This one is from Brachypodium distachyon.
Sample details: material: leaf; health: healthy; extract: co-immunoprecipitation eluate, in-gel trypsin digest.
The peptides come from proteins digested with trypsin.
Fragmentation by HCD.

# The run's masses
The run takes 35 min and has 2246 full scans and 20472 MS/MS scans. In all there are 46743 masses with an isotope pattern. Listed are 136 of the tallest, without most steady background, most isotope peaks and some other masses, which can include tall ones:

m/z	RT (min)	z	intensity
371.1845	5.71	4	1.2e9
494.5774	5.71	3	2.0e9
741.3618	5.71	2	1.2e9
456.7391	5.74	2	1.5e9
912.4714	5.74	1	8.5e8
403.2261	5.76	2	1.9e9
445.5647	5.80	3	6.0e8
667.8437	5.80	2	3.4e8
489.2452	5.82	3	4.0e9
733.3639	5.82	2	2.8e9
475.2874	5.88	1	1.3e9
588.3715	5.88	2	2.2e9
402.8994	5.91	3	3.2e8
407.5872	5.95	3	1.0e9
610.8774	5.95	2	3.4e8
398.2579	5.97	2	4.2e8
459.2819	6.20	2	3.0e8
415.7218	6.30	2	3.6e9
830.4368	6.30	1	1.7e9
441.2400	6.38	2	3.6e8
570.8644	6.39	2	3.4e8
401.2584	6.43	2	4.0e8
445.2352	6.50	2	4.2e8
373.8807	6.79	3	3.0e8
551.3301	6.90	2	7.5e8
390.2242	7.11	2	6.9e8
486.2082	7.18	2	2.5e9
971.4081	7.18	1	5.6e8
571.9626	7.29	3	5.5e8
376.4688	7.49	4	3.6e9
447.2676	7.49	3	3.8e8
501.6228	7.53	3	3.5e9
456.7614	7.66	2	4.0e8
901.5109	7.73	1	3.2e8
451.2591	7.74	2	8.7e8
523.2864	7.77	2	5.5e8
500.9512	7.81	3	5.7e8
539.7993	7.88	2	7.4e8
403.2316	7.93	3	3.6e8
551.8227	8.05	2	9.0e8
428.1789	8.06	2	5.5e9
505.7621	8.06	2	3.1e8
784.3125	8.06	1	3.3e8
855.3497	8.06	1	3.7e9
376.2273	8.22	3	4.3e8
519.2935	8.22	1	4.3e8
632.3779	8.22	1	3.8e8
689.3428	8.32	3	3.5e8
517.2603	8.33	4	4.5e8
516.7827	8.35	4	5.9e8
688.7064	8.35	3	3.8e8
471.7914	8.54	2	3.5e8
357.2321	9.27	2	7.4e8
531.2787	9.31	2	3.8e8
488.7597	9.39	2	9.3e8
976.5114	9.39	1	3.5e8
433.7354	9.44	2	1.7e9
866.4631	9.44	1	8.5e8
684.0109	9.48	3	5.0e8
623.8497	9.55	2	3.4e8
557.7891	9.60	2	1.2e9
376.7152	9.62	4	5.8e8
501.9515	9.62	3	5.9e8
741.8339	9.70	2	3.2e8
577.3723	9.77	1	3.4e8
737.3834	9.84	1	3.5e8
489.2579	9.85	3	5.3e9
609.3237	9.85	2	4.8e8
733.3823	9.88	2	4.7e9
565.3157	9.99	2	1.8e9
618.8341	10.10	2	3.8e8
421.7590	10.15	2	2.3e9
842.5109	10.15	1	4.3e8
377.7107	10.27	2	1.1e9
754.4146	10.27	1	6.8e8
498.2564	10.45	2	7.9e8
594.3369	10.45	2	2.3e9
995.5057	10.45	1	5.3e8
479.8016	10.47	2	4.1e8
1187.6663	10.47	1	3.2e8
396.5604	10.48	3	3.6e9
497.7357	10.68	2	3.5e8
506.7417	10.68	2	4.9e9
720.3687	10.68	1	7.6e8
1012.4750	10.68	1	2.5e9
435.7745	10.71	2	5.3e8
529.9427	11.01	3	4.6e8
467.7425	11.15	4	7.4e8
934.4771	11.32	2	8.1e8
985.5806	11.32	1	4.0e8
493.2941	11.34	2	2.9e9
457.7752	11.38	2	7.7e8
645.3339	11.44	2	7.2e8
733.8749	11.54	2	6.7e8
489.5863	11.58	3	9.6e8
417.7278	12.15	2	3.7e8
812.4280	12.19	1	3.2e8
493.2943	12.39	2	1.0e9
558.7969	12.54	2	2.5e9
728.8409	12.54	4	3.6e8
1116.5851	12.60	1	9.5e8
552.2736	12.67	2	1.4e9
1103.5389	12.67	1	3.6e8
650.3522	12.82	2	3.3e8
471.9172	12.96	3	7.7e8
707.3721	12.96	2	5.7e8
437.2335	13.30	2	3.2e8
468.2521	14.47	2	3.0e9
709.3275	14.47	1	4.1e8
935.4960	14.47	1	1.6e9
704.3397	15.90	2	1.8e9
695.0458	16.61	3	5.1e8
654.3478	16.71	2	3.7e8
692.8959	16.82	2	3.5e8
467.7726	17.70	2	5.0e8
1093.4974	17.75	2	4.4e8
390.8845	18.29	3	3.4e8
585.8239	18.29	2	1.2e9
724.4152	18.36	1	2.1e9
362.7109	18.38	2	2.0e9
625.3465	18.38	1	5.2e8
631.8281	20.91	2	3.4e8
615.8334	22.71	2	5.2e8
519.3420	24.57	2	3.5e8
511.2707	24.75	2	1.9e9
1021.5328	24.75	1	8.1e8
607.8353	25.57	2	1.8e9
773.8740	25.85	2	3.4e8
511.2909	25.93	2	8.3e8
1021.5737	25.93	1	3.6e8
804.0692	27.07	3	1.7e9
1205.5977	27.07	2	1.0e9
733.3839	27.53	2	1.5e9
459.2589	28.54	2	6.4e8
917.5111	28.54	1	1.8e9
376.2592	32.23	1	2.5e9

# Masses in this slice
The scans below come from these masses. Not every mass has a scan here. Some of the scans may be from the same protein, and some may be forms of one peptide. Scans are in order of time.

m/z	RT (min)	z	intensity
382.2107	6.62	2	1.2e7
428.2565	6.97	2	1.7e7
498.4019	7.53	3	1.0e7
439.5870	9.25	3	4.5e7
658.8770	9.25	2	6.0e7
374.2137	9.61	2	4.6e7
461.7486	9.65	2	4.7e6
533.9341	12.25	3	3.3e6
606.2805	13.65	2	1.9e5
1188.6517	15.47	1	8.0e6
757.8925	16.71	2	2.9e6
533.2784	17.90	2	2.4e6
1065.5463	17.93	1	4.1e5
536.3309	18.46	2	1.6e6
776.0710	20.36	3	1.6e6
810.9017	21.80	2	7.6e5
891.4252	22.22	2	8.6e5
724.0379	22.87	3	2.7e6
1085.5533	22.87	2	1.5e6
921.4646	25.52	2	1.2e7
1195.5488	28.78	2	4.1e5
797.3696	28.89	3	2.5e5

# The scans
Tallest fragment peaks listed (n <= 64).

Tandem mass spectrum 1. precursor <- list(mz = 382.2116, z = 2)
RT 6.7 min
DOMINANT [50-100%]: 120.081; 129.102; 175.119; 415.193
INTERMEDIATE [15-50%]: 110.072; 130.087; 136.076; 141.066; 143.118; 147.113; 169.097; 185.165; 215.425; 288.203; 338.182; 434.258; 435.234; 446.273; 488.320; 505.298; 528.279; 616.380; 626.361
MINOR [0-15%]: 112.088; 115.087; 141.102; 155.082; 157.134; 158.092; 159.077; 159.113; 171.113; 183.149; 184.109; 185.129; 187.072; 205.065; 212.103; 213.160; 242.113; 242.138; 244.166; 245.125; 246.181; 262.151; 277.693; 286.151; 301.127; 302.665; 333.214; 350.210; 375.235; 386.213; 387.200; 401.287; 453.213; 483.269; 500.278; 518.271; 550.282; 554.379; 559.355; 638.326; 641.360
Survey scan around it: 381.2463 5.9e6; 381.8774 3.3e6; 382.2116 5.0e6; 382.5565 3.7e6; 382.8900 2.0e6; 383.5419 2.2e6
Peak assignments: 175.119 y1 +R, 288.203 y2 +L, 401.287 y3 +L, 488.320 y4 +S, 559.355 y5 +A, 616.380 y6 +G, 205.065 b2 +M(ox)G, 158.092 y1-NH3, 141.066 b2-CH4SO, 212.103 b3-CH4SO, 350.210 parent-CH4SO++, 112.088 imm. R-NH3
Proposed peptide: M(ox)GASLLR
Estimated confidence: favoured
Runners-up: M(ox)GASILR (outside chance)

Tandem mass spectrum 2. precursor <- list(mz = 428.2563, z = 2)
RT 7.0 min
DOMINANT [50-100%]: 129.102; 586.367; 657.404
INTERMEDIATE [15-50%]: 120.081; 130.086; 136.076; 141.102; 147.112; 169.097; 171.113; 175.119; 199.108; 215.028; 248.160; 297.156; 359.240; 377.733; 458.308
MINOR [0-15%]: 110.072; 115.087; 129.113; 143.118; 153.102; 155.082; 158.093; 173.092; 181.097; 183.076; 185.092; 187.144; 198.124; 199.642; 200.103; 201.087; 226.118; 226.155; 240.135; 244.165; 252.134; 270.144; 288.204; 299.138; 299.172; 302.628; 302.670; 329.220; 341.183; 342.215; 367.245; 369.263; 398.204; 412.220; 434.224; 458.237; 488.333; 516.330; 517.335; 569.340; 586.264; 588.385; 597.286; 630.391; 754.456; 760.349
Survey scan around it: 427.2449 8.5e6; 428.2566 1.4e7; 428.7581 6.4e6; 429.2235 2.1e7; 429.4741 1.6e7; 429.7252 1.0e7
Peak assignments: 175.119 y1 +R, 288.204 y2 +L, 359.240 y3 +A, 458.308 y4 +V, 586.367 y5 +Q, 657.404 y6 +A, 754.456 y7 +P, 377.733 y7++, 199.108 b2 +TP, 270.144 b3 +A, 398.204 b4 +Q, 158.093 y1-NH3, 342.215 y3-NH3, 569.340 y5-NH3, 181.097 b2-H2O, 252.134 b3-H2O, 171.113 a2, 141.102 int. PA-CO, 169.097 int. PA, 200.103 int. AQ, 297.156 int. PAQ, 299.172 int. AQV, 129.113 imm. R
Proposed peptide: TPAQVALR
Estimated confidence: secure

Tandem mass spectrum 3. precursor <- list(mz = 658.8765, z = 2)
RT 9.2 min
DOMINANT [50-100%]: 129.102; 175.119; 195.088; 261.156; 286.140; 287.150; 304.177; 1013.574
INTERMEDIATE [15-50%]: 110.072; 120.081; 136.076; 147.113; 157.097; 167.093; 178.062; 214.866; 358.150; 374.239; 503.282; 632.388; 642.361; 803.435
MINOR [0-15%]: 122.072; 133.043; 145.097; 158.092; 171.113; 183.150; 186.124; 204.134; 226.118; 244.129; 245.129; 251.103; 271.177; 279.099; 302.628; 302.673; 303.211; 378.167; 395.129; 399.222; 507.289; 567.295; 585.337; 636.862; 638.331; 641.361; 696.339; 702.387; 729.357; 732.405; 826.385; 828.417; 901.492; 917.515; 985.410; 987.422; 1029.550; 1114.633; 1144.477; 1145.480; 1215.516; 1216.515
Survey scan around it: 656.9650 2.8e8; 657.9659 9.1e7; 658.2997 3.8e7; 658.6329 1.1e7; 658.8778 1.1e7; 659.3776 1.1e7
Peak assignments: 175.119 y1 +R, 702.387 y7, 803.435 y8 +T, 1013.574 y10 +PL, 507.289 y10++, 585.337 y11++ +R, 304.177 b2 +FR, 901.492 b9, 1029.550 b10 +Q, 158.092 y1-NH3, 271.177 y2-NH3, 287.150 b2-NH3, 120.081 imm. F
Proposed peptide: FRPLTGTAGQIR
Estimated confidence: secure

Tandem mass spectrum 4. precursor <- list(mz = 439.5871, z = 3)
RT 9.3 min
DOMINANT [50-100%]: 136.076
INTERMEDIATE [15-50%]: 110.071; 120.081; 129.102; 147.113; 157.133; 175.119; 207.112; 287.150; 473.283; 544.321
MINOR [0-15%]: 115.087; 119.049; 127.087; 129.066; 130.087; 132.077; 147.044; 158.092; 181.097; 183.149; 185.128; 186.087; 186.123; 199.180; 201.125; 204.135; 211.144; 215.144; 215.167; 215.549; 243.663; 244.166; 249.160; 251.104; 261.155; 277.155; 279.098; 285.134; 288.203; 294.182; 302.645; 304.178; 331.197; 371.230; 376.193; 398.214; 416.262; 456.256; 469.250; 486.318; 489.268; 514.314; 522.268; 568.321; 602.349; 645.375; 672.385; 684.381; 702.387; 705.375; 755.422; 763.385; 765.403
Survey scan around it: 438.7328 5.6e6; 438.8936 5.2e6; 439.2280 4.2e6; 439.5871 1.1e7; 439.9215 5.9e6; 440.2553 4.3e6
The same neutral mass as scan 3, at another charge and at about the same time. Recurring here: that scan's b2, y1 and y7.
Peak assignments: 175.119 y1 +R, 288.203 y2 +I, 416.262 y3 +Q, 473.283 y4 +G, 544.321 y5 +A, 645.375 y6 +T, 702.387 y7 +G, 304.178 b2 +FR, 514.314 b4 +PL, 672.385 b6 +TG, 158.092 y1-NH3, 456.256 y4-NH3, 684.381 y7-H2O, 287.150 b2-NH3, 755.422 b7-H2O, 486.318 a4, 120.081 imm. F
Proposed peptide: FRPLTGTAGQIR
Estimated confidence: secure

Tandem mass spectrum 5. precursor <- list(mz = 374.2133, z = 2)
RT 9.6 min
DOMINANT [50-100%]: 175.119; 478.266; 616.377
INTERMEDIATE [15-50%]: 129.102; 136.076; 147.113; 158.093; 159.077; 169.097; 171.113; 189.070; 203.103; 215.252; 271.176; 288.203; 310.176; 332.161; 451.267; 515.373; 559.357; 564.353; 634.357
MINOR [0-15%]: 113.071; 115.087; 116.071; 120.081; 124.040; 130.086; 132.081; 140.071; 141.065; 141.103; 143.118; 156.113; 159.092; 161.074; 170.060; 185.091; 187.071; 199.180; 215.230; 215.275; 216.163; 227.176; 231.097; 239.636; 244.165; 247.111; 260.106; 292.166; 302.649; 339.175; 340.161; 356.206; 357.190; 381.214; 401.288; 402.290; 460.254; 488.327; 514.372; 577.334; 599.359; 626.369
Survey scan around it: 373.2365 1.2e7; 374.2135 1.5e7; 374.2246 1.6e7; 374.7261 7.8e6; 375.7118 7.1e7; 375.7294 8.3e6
Peak assignments: 175.119 y1 +R, 288.203 y2 +L, 401.288 y3 +L, 559.357 y5 +AS, 616.377 y6 +G, 189.070 b2 +MG, 260.106 b3 +A, 158.093 y1-NH3, 271.176 y2-NH3, 161.074 a2
Proposed peptide: MGASLLR
Estimated confidence: favoured
Runners-up: MGASILR (outside chance); MGASIIR (outside chance)

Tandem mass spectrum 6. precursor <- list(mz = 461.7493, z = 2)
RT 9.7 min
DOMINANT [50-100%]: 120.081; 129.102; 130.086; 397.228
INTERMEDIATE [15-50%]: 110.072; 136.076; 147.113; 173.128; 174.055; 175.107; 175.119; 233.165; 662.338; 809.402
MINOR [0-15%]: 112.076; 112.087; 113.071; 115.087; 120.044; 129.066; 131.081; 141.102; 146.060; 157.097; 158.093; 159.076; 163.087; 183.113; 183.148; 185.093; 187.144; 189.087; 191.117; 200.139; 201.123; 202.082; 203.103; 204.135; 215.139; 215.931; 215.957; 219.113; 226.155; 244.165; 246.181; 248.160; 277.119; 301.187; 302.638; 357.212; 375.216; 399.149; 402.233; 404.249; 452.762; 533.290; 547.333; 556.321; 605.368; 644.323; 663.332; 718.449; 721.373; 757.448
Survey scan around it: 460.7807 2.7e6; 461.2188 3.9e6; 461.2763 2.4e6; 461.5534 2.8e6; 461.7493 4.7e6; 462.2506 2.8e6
Peak assignments: 147.113 y1 +K, 246.181 y2 +V, 404.249 y4 +GT, 533.290 y5 +E, 662.338 y6 +E, 809.402 y7 +F, 129.102 y1-H2O, 130.086 y1-NH3, 644.323 y6-H2O, 233.165 a2, 120.081 imm. F
Proposed peptide: LFEEGTVK
Estimated confidence: secure

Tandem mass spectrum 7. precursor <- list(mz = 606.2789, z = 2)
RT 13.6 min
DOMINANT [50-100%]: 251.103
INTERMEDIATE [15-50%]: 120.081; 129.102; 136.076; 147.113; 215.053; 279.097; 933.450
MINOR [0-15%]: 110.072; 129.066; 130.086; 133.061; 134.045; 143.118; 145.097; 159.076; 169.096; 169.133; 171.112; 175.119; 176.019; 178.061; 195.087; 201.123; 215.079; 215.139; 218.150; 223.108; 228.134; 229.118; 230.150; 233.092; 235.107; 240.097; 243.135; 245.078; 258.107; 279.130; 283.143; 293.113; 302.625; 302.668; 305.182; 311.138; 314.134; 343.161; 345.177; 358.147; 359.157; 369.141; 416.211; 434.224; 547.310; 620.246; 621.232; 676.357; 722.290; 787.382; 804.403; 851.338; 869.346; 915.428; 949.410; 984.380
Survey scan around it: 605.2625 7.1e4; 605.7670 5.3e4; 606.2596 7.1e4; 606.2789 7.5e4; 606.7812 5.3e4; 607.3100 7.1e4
Peak assignments: 147.113 y1 +K, 218.150 y2 +A, 305.182 y3 +S, 434.224 y4 +E, 547.310 y5 +L, 676.357 y6 +E, 804.403 y7 +Q, 933.450 y8 +E, 279.097 b2 +DY, 129.102 y1-H2O, 130.086 y1-NH3, 201.123 y2-NH3, 416.211 y4-H2O, 787.382 y7-NH3, 251.103 a2, 159.076 int. SA, 215.139 int. EL-CO, 240.097 int. EQ-H2O, 243.135 int. EL, 258.107 int. EQ, 293.113 int. YE, 136.076 imm. Y
Proposed peptide: DYEQELESAK
Estimated confidence: secure

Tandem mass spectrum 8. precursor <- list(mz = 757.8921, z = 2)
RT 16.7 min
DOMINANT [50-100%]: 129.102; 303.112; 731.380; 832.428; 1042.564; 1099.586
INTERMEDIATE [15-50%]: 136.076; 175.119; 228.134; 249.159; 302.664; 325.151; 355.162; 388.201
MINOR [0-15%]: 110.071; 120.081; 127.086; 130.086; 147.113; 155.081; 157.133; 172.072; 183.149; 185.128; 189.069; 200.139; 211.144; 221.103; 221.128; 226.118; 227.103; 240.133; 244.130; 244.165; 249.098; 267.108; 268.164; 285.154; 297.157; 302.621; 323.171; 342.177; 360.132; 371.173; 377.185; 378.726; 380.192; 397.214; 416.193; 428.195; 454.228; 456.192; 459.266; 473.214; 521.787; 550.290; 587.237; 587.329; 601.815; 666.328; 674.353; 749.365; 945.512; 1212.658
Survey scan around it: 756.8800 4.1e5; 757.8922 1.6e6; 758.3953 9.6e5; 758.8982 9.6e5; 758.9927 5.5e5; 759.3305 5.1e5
Peak assignments: 175.119 y1 +R, 459.266 y4 +GQV, 587.329 y5 +Q, 674.353 y6 +S, 731.380 y7 +G, 832.428 y8 +T, 945.512 y9 +L, 1042.564 y10 +P, 521.787 y10++, 1099.586 y11 +G, 550.290 y11++, 1212.658 y12 +L, 189.069 b2 +MG, 303.112 b3 +N, 416.193 b4 +L, 473.214 b5 +G, 456.192 b5-NH3, 666.328 b7-NH3, 388.201 a4, 127.086 int. GP-CO, 155.081 int. GP, 172.072 int. GN, 183.149 int. PL-CO, 200.139 int. NL-CO, 211.144 int. PL, 228.134 int. NL, 268.164 int. LGP, 285.154 int. GNL, 342.177 int. GNLG
Proposed peptide: MGNLGPLTGSQGQVR
Estimated confidence: secure

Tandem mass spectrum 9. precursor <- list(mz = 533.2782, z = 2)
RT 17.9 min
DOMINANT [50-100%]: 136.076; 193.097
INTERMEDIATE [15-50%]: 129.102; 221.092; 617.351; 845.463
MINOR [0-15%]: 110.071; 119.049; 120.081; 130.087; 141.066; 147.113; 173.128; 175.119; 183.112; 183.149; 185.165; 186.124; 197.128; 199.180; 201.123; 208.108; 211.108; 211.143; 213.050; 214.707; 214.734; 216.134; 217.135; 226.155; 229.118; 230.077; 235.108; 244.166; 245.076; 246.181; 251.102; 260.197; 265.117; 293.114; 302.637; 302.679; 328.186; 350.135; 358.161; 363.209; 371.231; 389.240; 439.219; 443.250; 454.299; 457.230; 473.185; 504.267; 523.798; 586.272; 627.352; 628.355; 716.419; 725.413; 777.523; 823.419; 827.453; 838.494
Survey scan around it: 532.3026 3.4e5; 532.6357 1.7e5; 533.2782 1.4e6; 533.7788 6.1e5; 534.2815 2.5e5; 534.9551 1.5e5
Peak assignments: 147.113 y1 +K, 260.197 y2 +I, 389.240 y3 +E, 504.267 y4 +D, 617.351 y5 +I, 716.419 y6 +V, 845.463 y7 +E, 221.092 b2 +GY, 350.135 b3 +E, 129.102 y1-H2O, 130.087 y1-NH3, 371.231 y3-H2O, 827.453 y7-H2O, 193.097 a2, 201.123 int. EV-CO, 211.108 int. EV-H2O, 229.118 int. EV, 245.076 int. DE, 265.117 int. YE-CO, 293.114 int. YE, 328.186 int. VID, 358.161 int. IDE, 457.230 int. EVID, 136.076 imm. Y
Proposed peptide: GYEVIDEIK
Estimated confidence: secure

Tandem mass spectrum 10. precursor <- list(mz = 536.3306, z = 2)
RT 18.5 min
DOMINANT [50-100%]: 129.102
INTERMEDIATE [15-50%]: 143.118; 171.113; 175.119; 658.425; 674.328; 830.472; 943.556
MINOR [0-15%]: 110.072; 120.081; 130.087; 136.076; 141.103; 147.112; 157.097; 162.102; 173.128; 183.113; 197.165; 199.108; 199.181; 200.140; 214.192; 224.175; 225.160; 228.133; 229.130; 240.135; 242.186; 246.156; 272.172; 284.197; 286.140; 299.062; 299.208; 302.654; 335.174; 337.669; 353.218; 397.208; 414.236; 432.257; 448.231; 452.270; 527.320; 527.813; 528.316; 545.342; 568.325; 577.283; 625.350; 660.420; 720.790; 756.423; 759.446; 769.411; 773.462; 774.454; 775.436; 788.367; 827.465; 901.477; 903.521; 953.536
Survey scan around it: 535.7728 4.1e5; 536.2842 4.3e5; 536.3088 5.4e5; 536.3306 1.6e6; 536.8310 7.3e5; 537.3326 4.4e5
Peak assignments: 175.119 y1 +R, 246.156 y2 +A, 432.257 y4 +SV, 545.342 y5 +L, 658.425 y6 +L, 830.472 y8 +GD, 943.556 y9 +L, 242.186 b2 +KL, 299.208 b3 +G, 414.236 b4 +D, 527.320 b5 +L, 229.130 y2-NH3, 528.316 y5-NH3, 756.423 y7-NH3, 224.175 b2-H2O, 225.160 b2-NH3, 397.208 b4-NH3, 214.192 a2, 527.813 parent-NH3++, 286.140 int. LGD
Proposed peptide: KLGDLLSVAR
Estimated confidence: secure

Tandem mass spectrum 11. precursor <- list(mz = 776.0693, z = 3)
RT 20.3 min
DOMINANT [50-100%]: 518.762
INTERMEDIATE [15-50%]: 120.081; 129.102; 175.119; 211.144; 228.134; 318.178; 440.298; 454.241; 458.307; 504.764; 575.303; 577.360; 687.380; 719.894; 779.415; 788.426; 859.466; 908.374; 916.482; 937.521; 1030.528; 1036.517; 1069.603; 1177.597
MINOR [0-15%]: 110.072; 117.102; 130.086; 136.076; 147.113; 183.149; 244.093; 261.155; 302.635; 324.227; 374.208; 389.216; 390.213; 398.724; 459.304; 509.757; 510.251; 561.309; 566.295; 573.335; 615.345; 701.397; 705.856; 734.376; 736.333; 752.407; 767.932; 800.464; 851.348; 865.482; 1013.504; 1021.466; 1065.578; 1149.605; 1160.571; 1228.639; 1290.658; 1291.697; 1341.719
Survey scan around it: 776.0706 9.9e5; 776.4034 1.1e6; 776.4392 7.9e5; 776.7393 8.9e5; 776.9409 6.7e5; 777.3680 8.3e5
Peak assignments: 175.119 y1 +R, 458.307 y4 +ALV, 573.335 y5 +D, 701.397 y6 +Q, 788.426 y7 +S, 859.466 y8 +A, 916.482 y9 +G, 1030.528 y10 +N, 1177.597 y11 +F, 440.298 b4, 577.360 b5 +H, 779.415 b7 +SD, 390.213 b7++, 454.241 b8++ +Q, 1036.517 b9 +E, 518.762 b9++, 1149.605 b10 +L, 575.303 b10++, 705.856 b12++ +FN, 734.376 b13++ +G, 1013.504 y10-NH3, 1160.571 y11-NH3, 509.757 b9-H2O++, 510.251 b9-NH3++, 566.295 b10-H2O++, 244.093 int. DQ, 110.072 imm. H, 120.081 imm. F
Proposed peptide: RGLLHSDQELFNGASQDALVR
Estimated confidence: secure

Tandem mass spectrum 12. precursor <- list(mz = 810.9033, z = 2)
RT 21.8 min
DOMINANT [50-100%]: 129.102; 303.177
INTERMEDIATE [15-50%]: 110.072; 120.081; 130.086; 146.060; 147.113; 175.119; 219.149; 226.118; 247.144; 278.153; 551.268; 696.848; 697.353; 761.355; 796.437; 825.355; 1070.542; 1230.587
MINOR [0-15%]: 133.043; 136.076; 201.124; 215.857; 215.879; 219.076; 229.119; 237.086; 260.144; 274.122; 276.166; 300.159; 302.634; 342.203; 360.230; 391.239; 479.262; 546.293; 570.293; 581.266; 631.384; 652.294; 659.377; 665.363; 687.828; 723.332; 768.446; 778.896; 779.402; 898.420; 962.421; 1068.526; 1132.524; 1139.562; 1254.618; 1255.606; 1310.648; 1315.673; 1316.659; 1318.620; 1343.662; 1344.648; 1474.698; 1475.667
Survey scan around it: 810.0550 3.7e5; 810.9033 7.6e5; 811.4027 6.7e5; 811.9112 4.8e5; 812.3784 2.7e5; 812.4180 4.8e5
Peak assignments: 147.113 y1 +K, 278.153 y2 +M, 391.239 y3 +L, 551.268 y4 +C(cam), 696.848 y12++, 229.119 b2 +LD, 342.203 b3 +L, 1070.542 b10, 1230.587 b11 +C(cam), 1343.662 b12 +L, 1474.698 b13 +M, 129.102 y1-H2O, 130.086 y1-NH3, 260.144 y2-H2O, 201.124 a2, 1315.673 a12, 133.043 imm. C(cam), 697.353 y12++ iso1
Proposed peptide: LDLAGRDLTDC(cam)LMK
Estimated confidence: probable

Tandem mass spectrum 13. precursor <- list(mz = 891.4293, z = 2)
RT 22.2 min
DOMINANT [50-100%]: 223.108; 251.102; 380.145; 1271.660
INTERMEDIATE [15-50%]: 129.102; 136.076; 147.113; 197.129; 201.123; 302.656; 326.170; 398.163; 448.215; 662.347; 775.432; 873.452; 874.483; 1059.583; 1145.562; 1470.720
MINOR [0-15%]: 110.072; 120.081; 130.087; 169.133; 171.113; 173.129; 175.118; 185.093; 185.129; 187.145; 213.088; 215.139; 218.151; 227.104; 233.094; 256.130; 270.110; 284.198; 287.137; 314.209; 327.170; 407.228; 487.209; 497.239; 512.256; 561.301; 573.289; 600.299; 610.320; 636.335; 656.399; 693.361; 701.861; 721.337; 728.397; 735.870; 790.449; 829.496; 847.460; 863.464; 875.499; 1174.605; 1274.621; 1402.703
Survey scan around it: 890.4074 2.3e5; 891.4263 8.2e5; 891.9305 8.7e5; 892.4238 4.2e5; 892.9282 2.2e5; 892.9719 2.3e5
Peak assignments: 175.118 y1 +R, 448.215 y4 +GSE, 561.301 y5 +I, 662.347 y6 +T, 775.432 y7 +I, 1059.583 y10 +GQV, 1174.605 y11 +D, 1271.660 y12 +P, 636.335 y12++, 1402.703 y13 +M, 701.861 y13++, 251.102 b2 +SY, 380.145 b3 +E, 287.137 y2-NH3, 233.094 b2-H2O, 223.108 a2, 171.113 int. IG, 185.093 int. PD-CO, 187.145 int. IT-CO, 197.129 int. IT-H2O, 213.088 int. PD, 215.139 int. IT, 270.110 int. PDG, 314.209 int. VIT, 497.239 int. PDGQV, 610.320 int. PDGQVI, 136.076 imm. Y
Proposed peptide: SYEMPDGQVITIGSER
Estimated confidence: secure

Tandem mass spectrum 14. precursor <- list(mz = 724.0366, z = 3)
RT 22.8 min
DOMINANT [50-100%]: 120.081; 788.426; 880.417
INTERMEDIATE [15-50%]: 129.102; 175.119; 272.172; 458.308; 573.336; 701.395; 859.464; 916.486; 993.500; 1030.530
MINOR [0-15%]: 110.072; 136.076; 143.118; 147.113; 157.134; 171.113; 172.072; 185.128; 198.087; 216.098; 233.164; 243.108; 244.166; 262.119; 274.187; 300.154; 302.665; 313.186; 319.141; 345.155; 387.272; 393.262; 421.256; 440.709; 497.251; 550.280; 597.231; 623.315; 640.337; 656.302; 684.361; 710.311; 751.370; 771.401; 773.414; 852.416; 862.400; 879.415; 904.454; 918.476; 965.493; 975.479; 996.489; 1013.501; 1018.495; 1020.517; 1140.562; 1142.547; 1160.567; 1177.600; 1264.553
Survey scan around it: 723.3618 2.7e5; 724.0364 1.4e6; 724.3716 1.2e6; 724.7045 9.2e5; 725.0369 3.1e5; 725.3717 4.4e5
Relative to scan 11, the neutral mass is about 156.10 Da lighter. Recurring here: that scan's y4, y5, y6, y7, y8, y9, y10 and y11. Shifted by that mass, divided by the ion's charge: scan 11's b5 to 421.256 (b4 here), b7 to 623.315 (b6 here), b9 to 880.417 (b8 here), b9++ to 440.709 (b8++ here), b10 to 993.500 (b9 here).
Peak assignments: 175.119 y1 +R, 274.187 y2 +V, 387.272 y3 +L, 458.308 y4 +A, 573.336 y5 +D, 701.395 y6 +Q, 788.426 y7 +S, 859.464 y8 +A, 916.486 y9 +G, 1030.530 y10 +N, 1177.600 y11 +F, 171.113 b2 +GL, 421.256 b4 +LH, 623.315 b6 +SD, 751.370 b7 +Q, 880.417 b8 +E, 440.709 b8++, 993.500 b9 +L, 497.251 b9++, 1140.562 b10 +F, 684.361 y6-NH3, 771.401 y7-NH3, 1013.501 y10-NH3, 1160.567 y11-NH3, 862.400 b8-H2O, 143.118 a2, 393.262 a4, 852.416 a8, 157.134 int. AL-CO, 172.072 int. NG, 185.128 int. AL, 198.087 int. SQ-H2O, 216.098 int. SQ, 243.108 int. NGA, 262.119 int. FN, 300.154 int. DAL, 319.141 int. FNG, 110.072 imm. H, 120.081 imm. F
Proposed peptide: GLLHSDQELFNGASQDALVR
Estimated confidence: secure

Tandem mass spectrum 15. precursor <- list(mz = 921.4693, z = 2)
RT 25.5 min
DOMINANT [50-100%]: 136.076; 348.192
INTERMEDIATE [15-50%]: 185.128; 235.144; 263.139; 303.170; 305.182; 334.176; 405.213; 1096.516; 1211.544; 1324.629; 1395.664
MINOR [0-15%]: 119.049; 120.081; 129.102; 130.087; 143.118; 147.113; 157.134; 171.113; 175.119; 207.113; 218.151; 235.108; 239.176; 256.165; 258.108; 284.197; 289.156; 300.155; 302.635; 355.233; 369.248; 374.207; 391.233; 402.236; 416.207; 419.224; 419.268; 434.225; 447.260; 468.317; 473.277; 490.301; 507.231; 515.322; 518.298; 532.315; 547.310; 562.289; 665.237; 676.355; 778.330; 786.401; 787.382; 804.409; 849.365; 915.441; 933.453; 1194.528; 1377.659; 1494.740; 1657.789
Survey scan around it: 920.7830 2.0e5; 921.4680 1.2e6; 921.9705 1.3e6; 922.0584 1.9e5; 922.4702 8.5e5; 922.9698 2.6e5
Compared with scan 7, the neutral mass is about 630.38 Da heavier. Recurring here: that scan's y1, y2, y3, y4, y5, y6, y7 and y8.
Peak assignments: 147.113 y1 +K, 218.151 y2 +A, 305.182 y3 +S, 434.225 y4 +E, 547.310 y5 +L, 676.355 y6 +E, 804.409 y7 +Q, 933.453 y8 +E, 1096.516 y9 +Y, 1211.544 y10 +D, 1324.629 y11 +L, 1395.664 y12 +A, 1494.740 y13 +V, 1657.789 y14 +Y, 185.128 b2 +LA, 348.192 b3 +Y, 447.260 b4 +V, 518.298 b5 +A, 129.102 y1-H2O, 130.087 y1-NH3, 786.401 y7-H2O, 787.382 y7-NH3, 915.441 y8-H2O, 1377.659 y12-H2O, 157.134 a2, 419.268 a4, 490.301 a5, 143.118 int. VA-CO, 171.113 int. VA, 207.113 int. AY-CO, 235.108 int. AY, 235.144 int. YV-CO, 258.108 int. EQ, 263.139 int. YV, 284.197 int. VAL, 300.155 int. ALD, 334.176 int. AYV, 405.213 int. AYVA, 136.076 imm. Y
Proposed peptide: LAYVALDYEQELESAK
Estimated confidence: secure

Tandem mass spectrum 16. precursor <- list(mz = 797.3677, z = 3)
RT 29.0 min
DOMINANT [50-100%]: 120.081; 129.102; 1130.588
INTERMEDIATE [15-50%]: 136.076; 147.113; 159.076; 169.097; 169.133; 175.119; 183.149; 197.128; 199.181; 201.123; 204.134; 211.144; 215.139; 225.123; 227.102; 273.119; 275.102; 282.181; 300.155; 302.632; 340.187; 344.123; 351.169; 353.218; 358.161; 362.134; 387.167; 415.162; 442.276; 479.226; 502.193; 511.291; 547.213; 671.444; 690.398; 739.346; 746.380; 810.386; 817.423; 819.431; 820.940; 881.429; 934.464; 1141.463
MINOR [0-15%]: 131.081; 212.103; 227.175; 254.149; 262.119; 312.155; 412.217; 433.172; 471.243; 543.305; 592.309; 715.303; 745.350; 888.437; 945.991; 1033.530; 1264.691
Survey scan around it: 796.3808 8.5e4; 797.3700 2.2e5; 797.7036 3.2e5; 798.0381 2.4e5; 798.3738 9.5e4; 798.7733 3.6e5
Peak assignments: 147.113 y1 +K, 204.134 y2 +G, 351.169 y3 +M(ox), 479.226 y4 +Q, 592.309 y5 +I, 739.346 y6 +M(ox), 810.386 y7 +A, 275.102 b2 +(pyro)-QY, 362.134 b3 +S, 433.172 b4 +A, 547.213 b5 +N, 715.303 b7 +PA, 129.102 y1-H2O, 746.380 y7-CH4SO, 817.423 y8-CH4SO, 344.123 b3-H2O, 415.162 b4-H2O, 273.119 int. SAN, 282.181 int. PAL, 120.081 imm. F, 136.076 imm. Y
Proposed peptide: (pyro)-QYSANPALFNSDFAAAM(ox)IQM(ox)GK
Estimated confidence: secure

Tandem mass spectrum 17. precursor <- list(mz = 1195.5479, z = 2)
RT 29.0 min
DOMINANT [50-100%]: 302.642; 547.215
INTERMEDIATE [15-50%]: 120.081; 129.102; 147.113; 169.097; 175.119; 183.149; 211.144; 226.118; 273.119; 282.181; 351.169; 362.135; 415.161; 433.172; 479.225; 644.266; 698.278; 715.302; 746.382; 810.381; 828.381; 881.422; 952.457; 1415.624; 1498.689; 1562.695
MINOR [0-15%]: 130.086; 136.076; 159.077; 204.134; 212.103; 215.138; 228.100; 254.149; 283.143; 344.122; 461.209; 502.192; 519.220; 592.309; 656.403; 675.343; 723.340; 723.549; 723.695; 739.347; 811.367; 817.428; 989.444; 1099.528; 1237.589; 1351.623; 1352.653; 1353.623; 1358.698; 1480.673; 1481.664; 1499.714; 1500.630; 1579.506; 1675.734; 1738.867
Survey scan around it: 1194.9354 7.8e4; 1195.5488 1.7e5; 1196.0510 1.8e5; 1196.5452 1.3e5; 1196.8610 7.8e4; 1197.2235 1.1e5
The same neutral mass as scan 16, at another charge and at about the same time. Recurring here: scan 16's b7, y1, y2, y3, y4, y5, y6 and y7.
Peak assignments: 147.113 y1 +K, 204.134 y2 +G, 351.169 y3 +M(ox), 479.225 y4 +Q, 592.309 y5 +I, 739.347 y6 +M(ox), 810.381 y7 +A, 881.422 y8 +A, 952.457 y9 +A, 1099.528 y10 +F, 1415.624 y13 +NSD, 1562.695 y14 +F, 362.135 b3 +(pyro)-QYS, 433.172 b4 +A, 547.215 b5 +N, 644.266 b6 +P, 715.302 b7 +A, 828.381 b8 +L, 129.102 y1-H2O, 130.086 y1-NH3, 746.382 y7-CH4SO, 1237.589 y12-CH4SO, 1351.623 y13-CH4SO, 1498.689 y14-CH4SO, 344.122 b3-H2O, 415.161 b4-H2O, 698.278 b7-NH3, 811.367 b8-NH3, 519.220 a5, 159.077 int. SA, 169.097 int. PA, 212.103 int. NP, 273.119 int. SAN, 282.181 int. PAL, 120.081 imm. F, 136.076 imm. Y
Proposed peptide: (pyro)-QYSANPALFNSDFAAAM(ox)IQM(ox)GK
Estimated confidence: secure

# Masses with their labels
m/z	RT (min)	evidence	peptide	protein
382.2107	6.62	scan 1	M(ox)GASLLR (I or L uncertain)	Peroxidase (I1HZ52)
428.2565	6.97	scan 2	TPAQVALR	NADP-dependent oxidoreductase domain-containing protein (I1HTD1)
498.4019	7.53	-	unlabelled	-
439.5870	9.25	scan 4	FRPLTGTAGQIR	Peroxidase (I1HZ52)
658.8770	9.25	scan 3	FRPLTGTAGQIR	Peroxidase (I1HZ52)
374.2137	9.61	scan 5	MGASLLR (I or L uncertain)	Peroxidase (I1HZ52)
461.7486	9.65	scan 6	LFEEGTVK	NADP-dependent oxidoreductase domain-containing protein (I1HTD1)
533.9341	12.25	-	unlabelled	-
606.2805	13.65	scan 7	DYEQELESAK	a variant or close relative of Actin (I1I5C8)
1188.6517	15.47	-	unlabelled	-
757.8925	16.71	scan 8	MGNLGPLTGSQGQVR	a variant or close relative of Peroxidase (I1HZ52)
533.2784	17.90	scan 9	GYEVIDEIK	Peroxidase (I1HZ52)
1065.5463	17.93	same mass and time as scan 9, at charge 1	GYEVIDEIK	Peroxidase (I1HZ52)
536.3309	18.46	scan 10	KLGDLLSVAR	NADP-dependent oxidoreductase domain-containing protein (I1HTD1)
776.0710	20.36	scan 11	RGLLHSDQELFNGASQDALVR	Peroxidase (I1HZ52)
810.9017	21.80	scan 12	LDLAGRDLTDC(cam)LMK	a variant or close relative of Actin (I1I5C8)
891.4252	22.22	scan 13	SYEMPDGQVITIGSER	a variant or close relative of Actin (I1I5C8)
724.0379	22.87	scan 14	GLLHSDQELFNGASQDALVR	Peroxidase (I1HZ52)
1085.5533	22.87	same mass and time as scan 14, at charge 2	GLLHSDQELFNGASQDALVR	Peroxidase (I1HZ52)
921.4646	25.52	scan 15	LAYVALDYEQELESAK	a variant or close relative of Actin (I1I5C8)
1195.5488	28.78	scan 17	(pyro)-QYSANPALFNSDFAAAM(ox)IQM(ox)GK	Peroxidase (I1HZ52)
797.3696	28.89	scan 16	(pyro)-QYSANPALFNSDFAAAM(ox)IQM(ox)GK	Peroxidase (I1HZ52)

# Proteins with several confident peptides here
- Scans 1, 3, 4, 5, 8, 9, 11, 14, 16 and 17: 7 peptides of Peroxidase (LOC100843065, I1HZ52) or of its close relatives.
- Scans 2, 6 and 10: 3 peptides of NADP-dependent oxidoreductase domain-containing protein (LOC100821904, I1HTD1). These scans cover residues 62-69, 161-170 and 234-241 of its 311 residues.
- Scans 7, 12, 13 and 15: 4 peptides of Actin (LOC100828515, I1I5C8) or of its close relatives.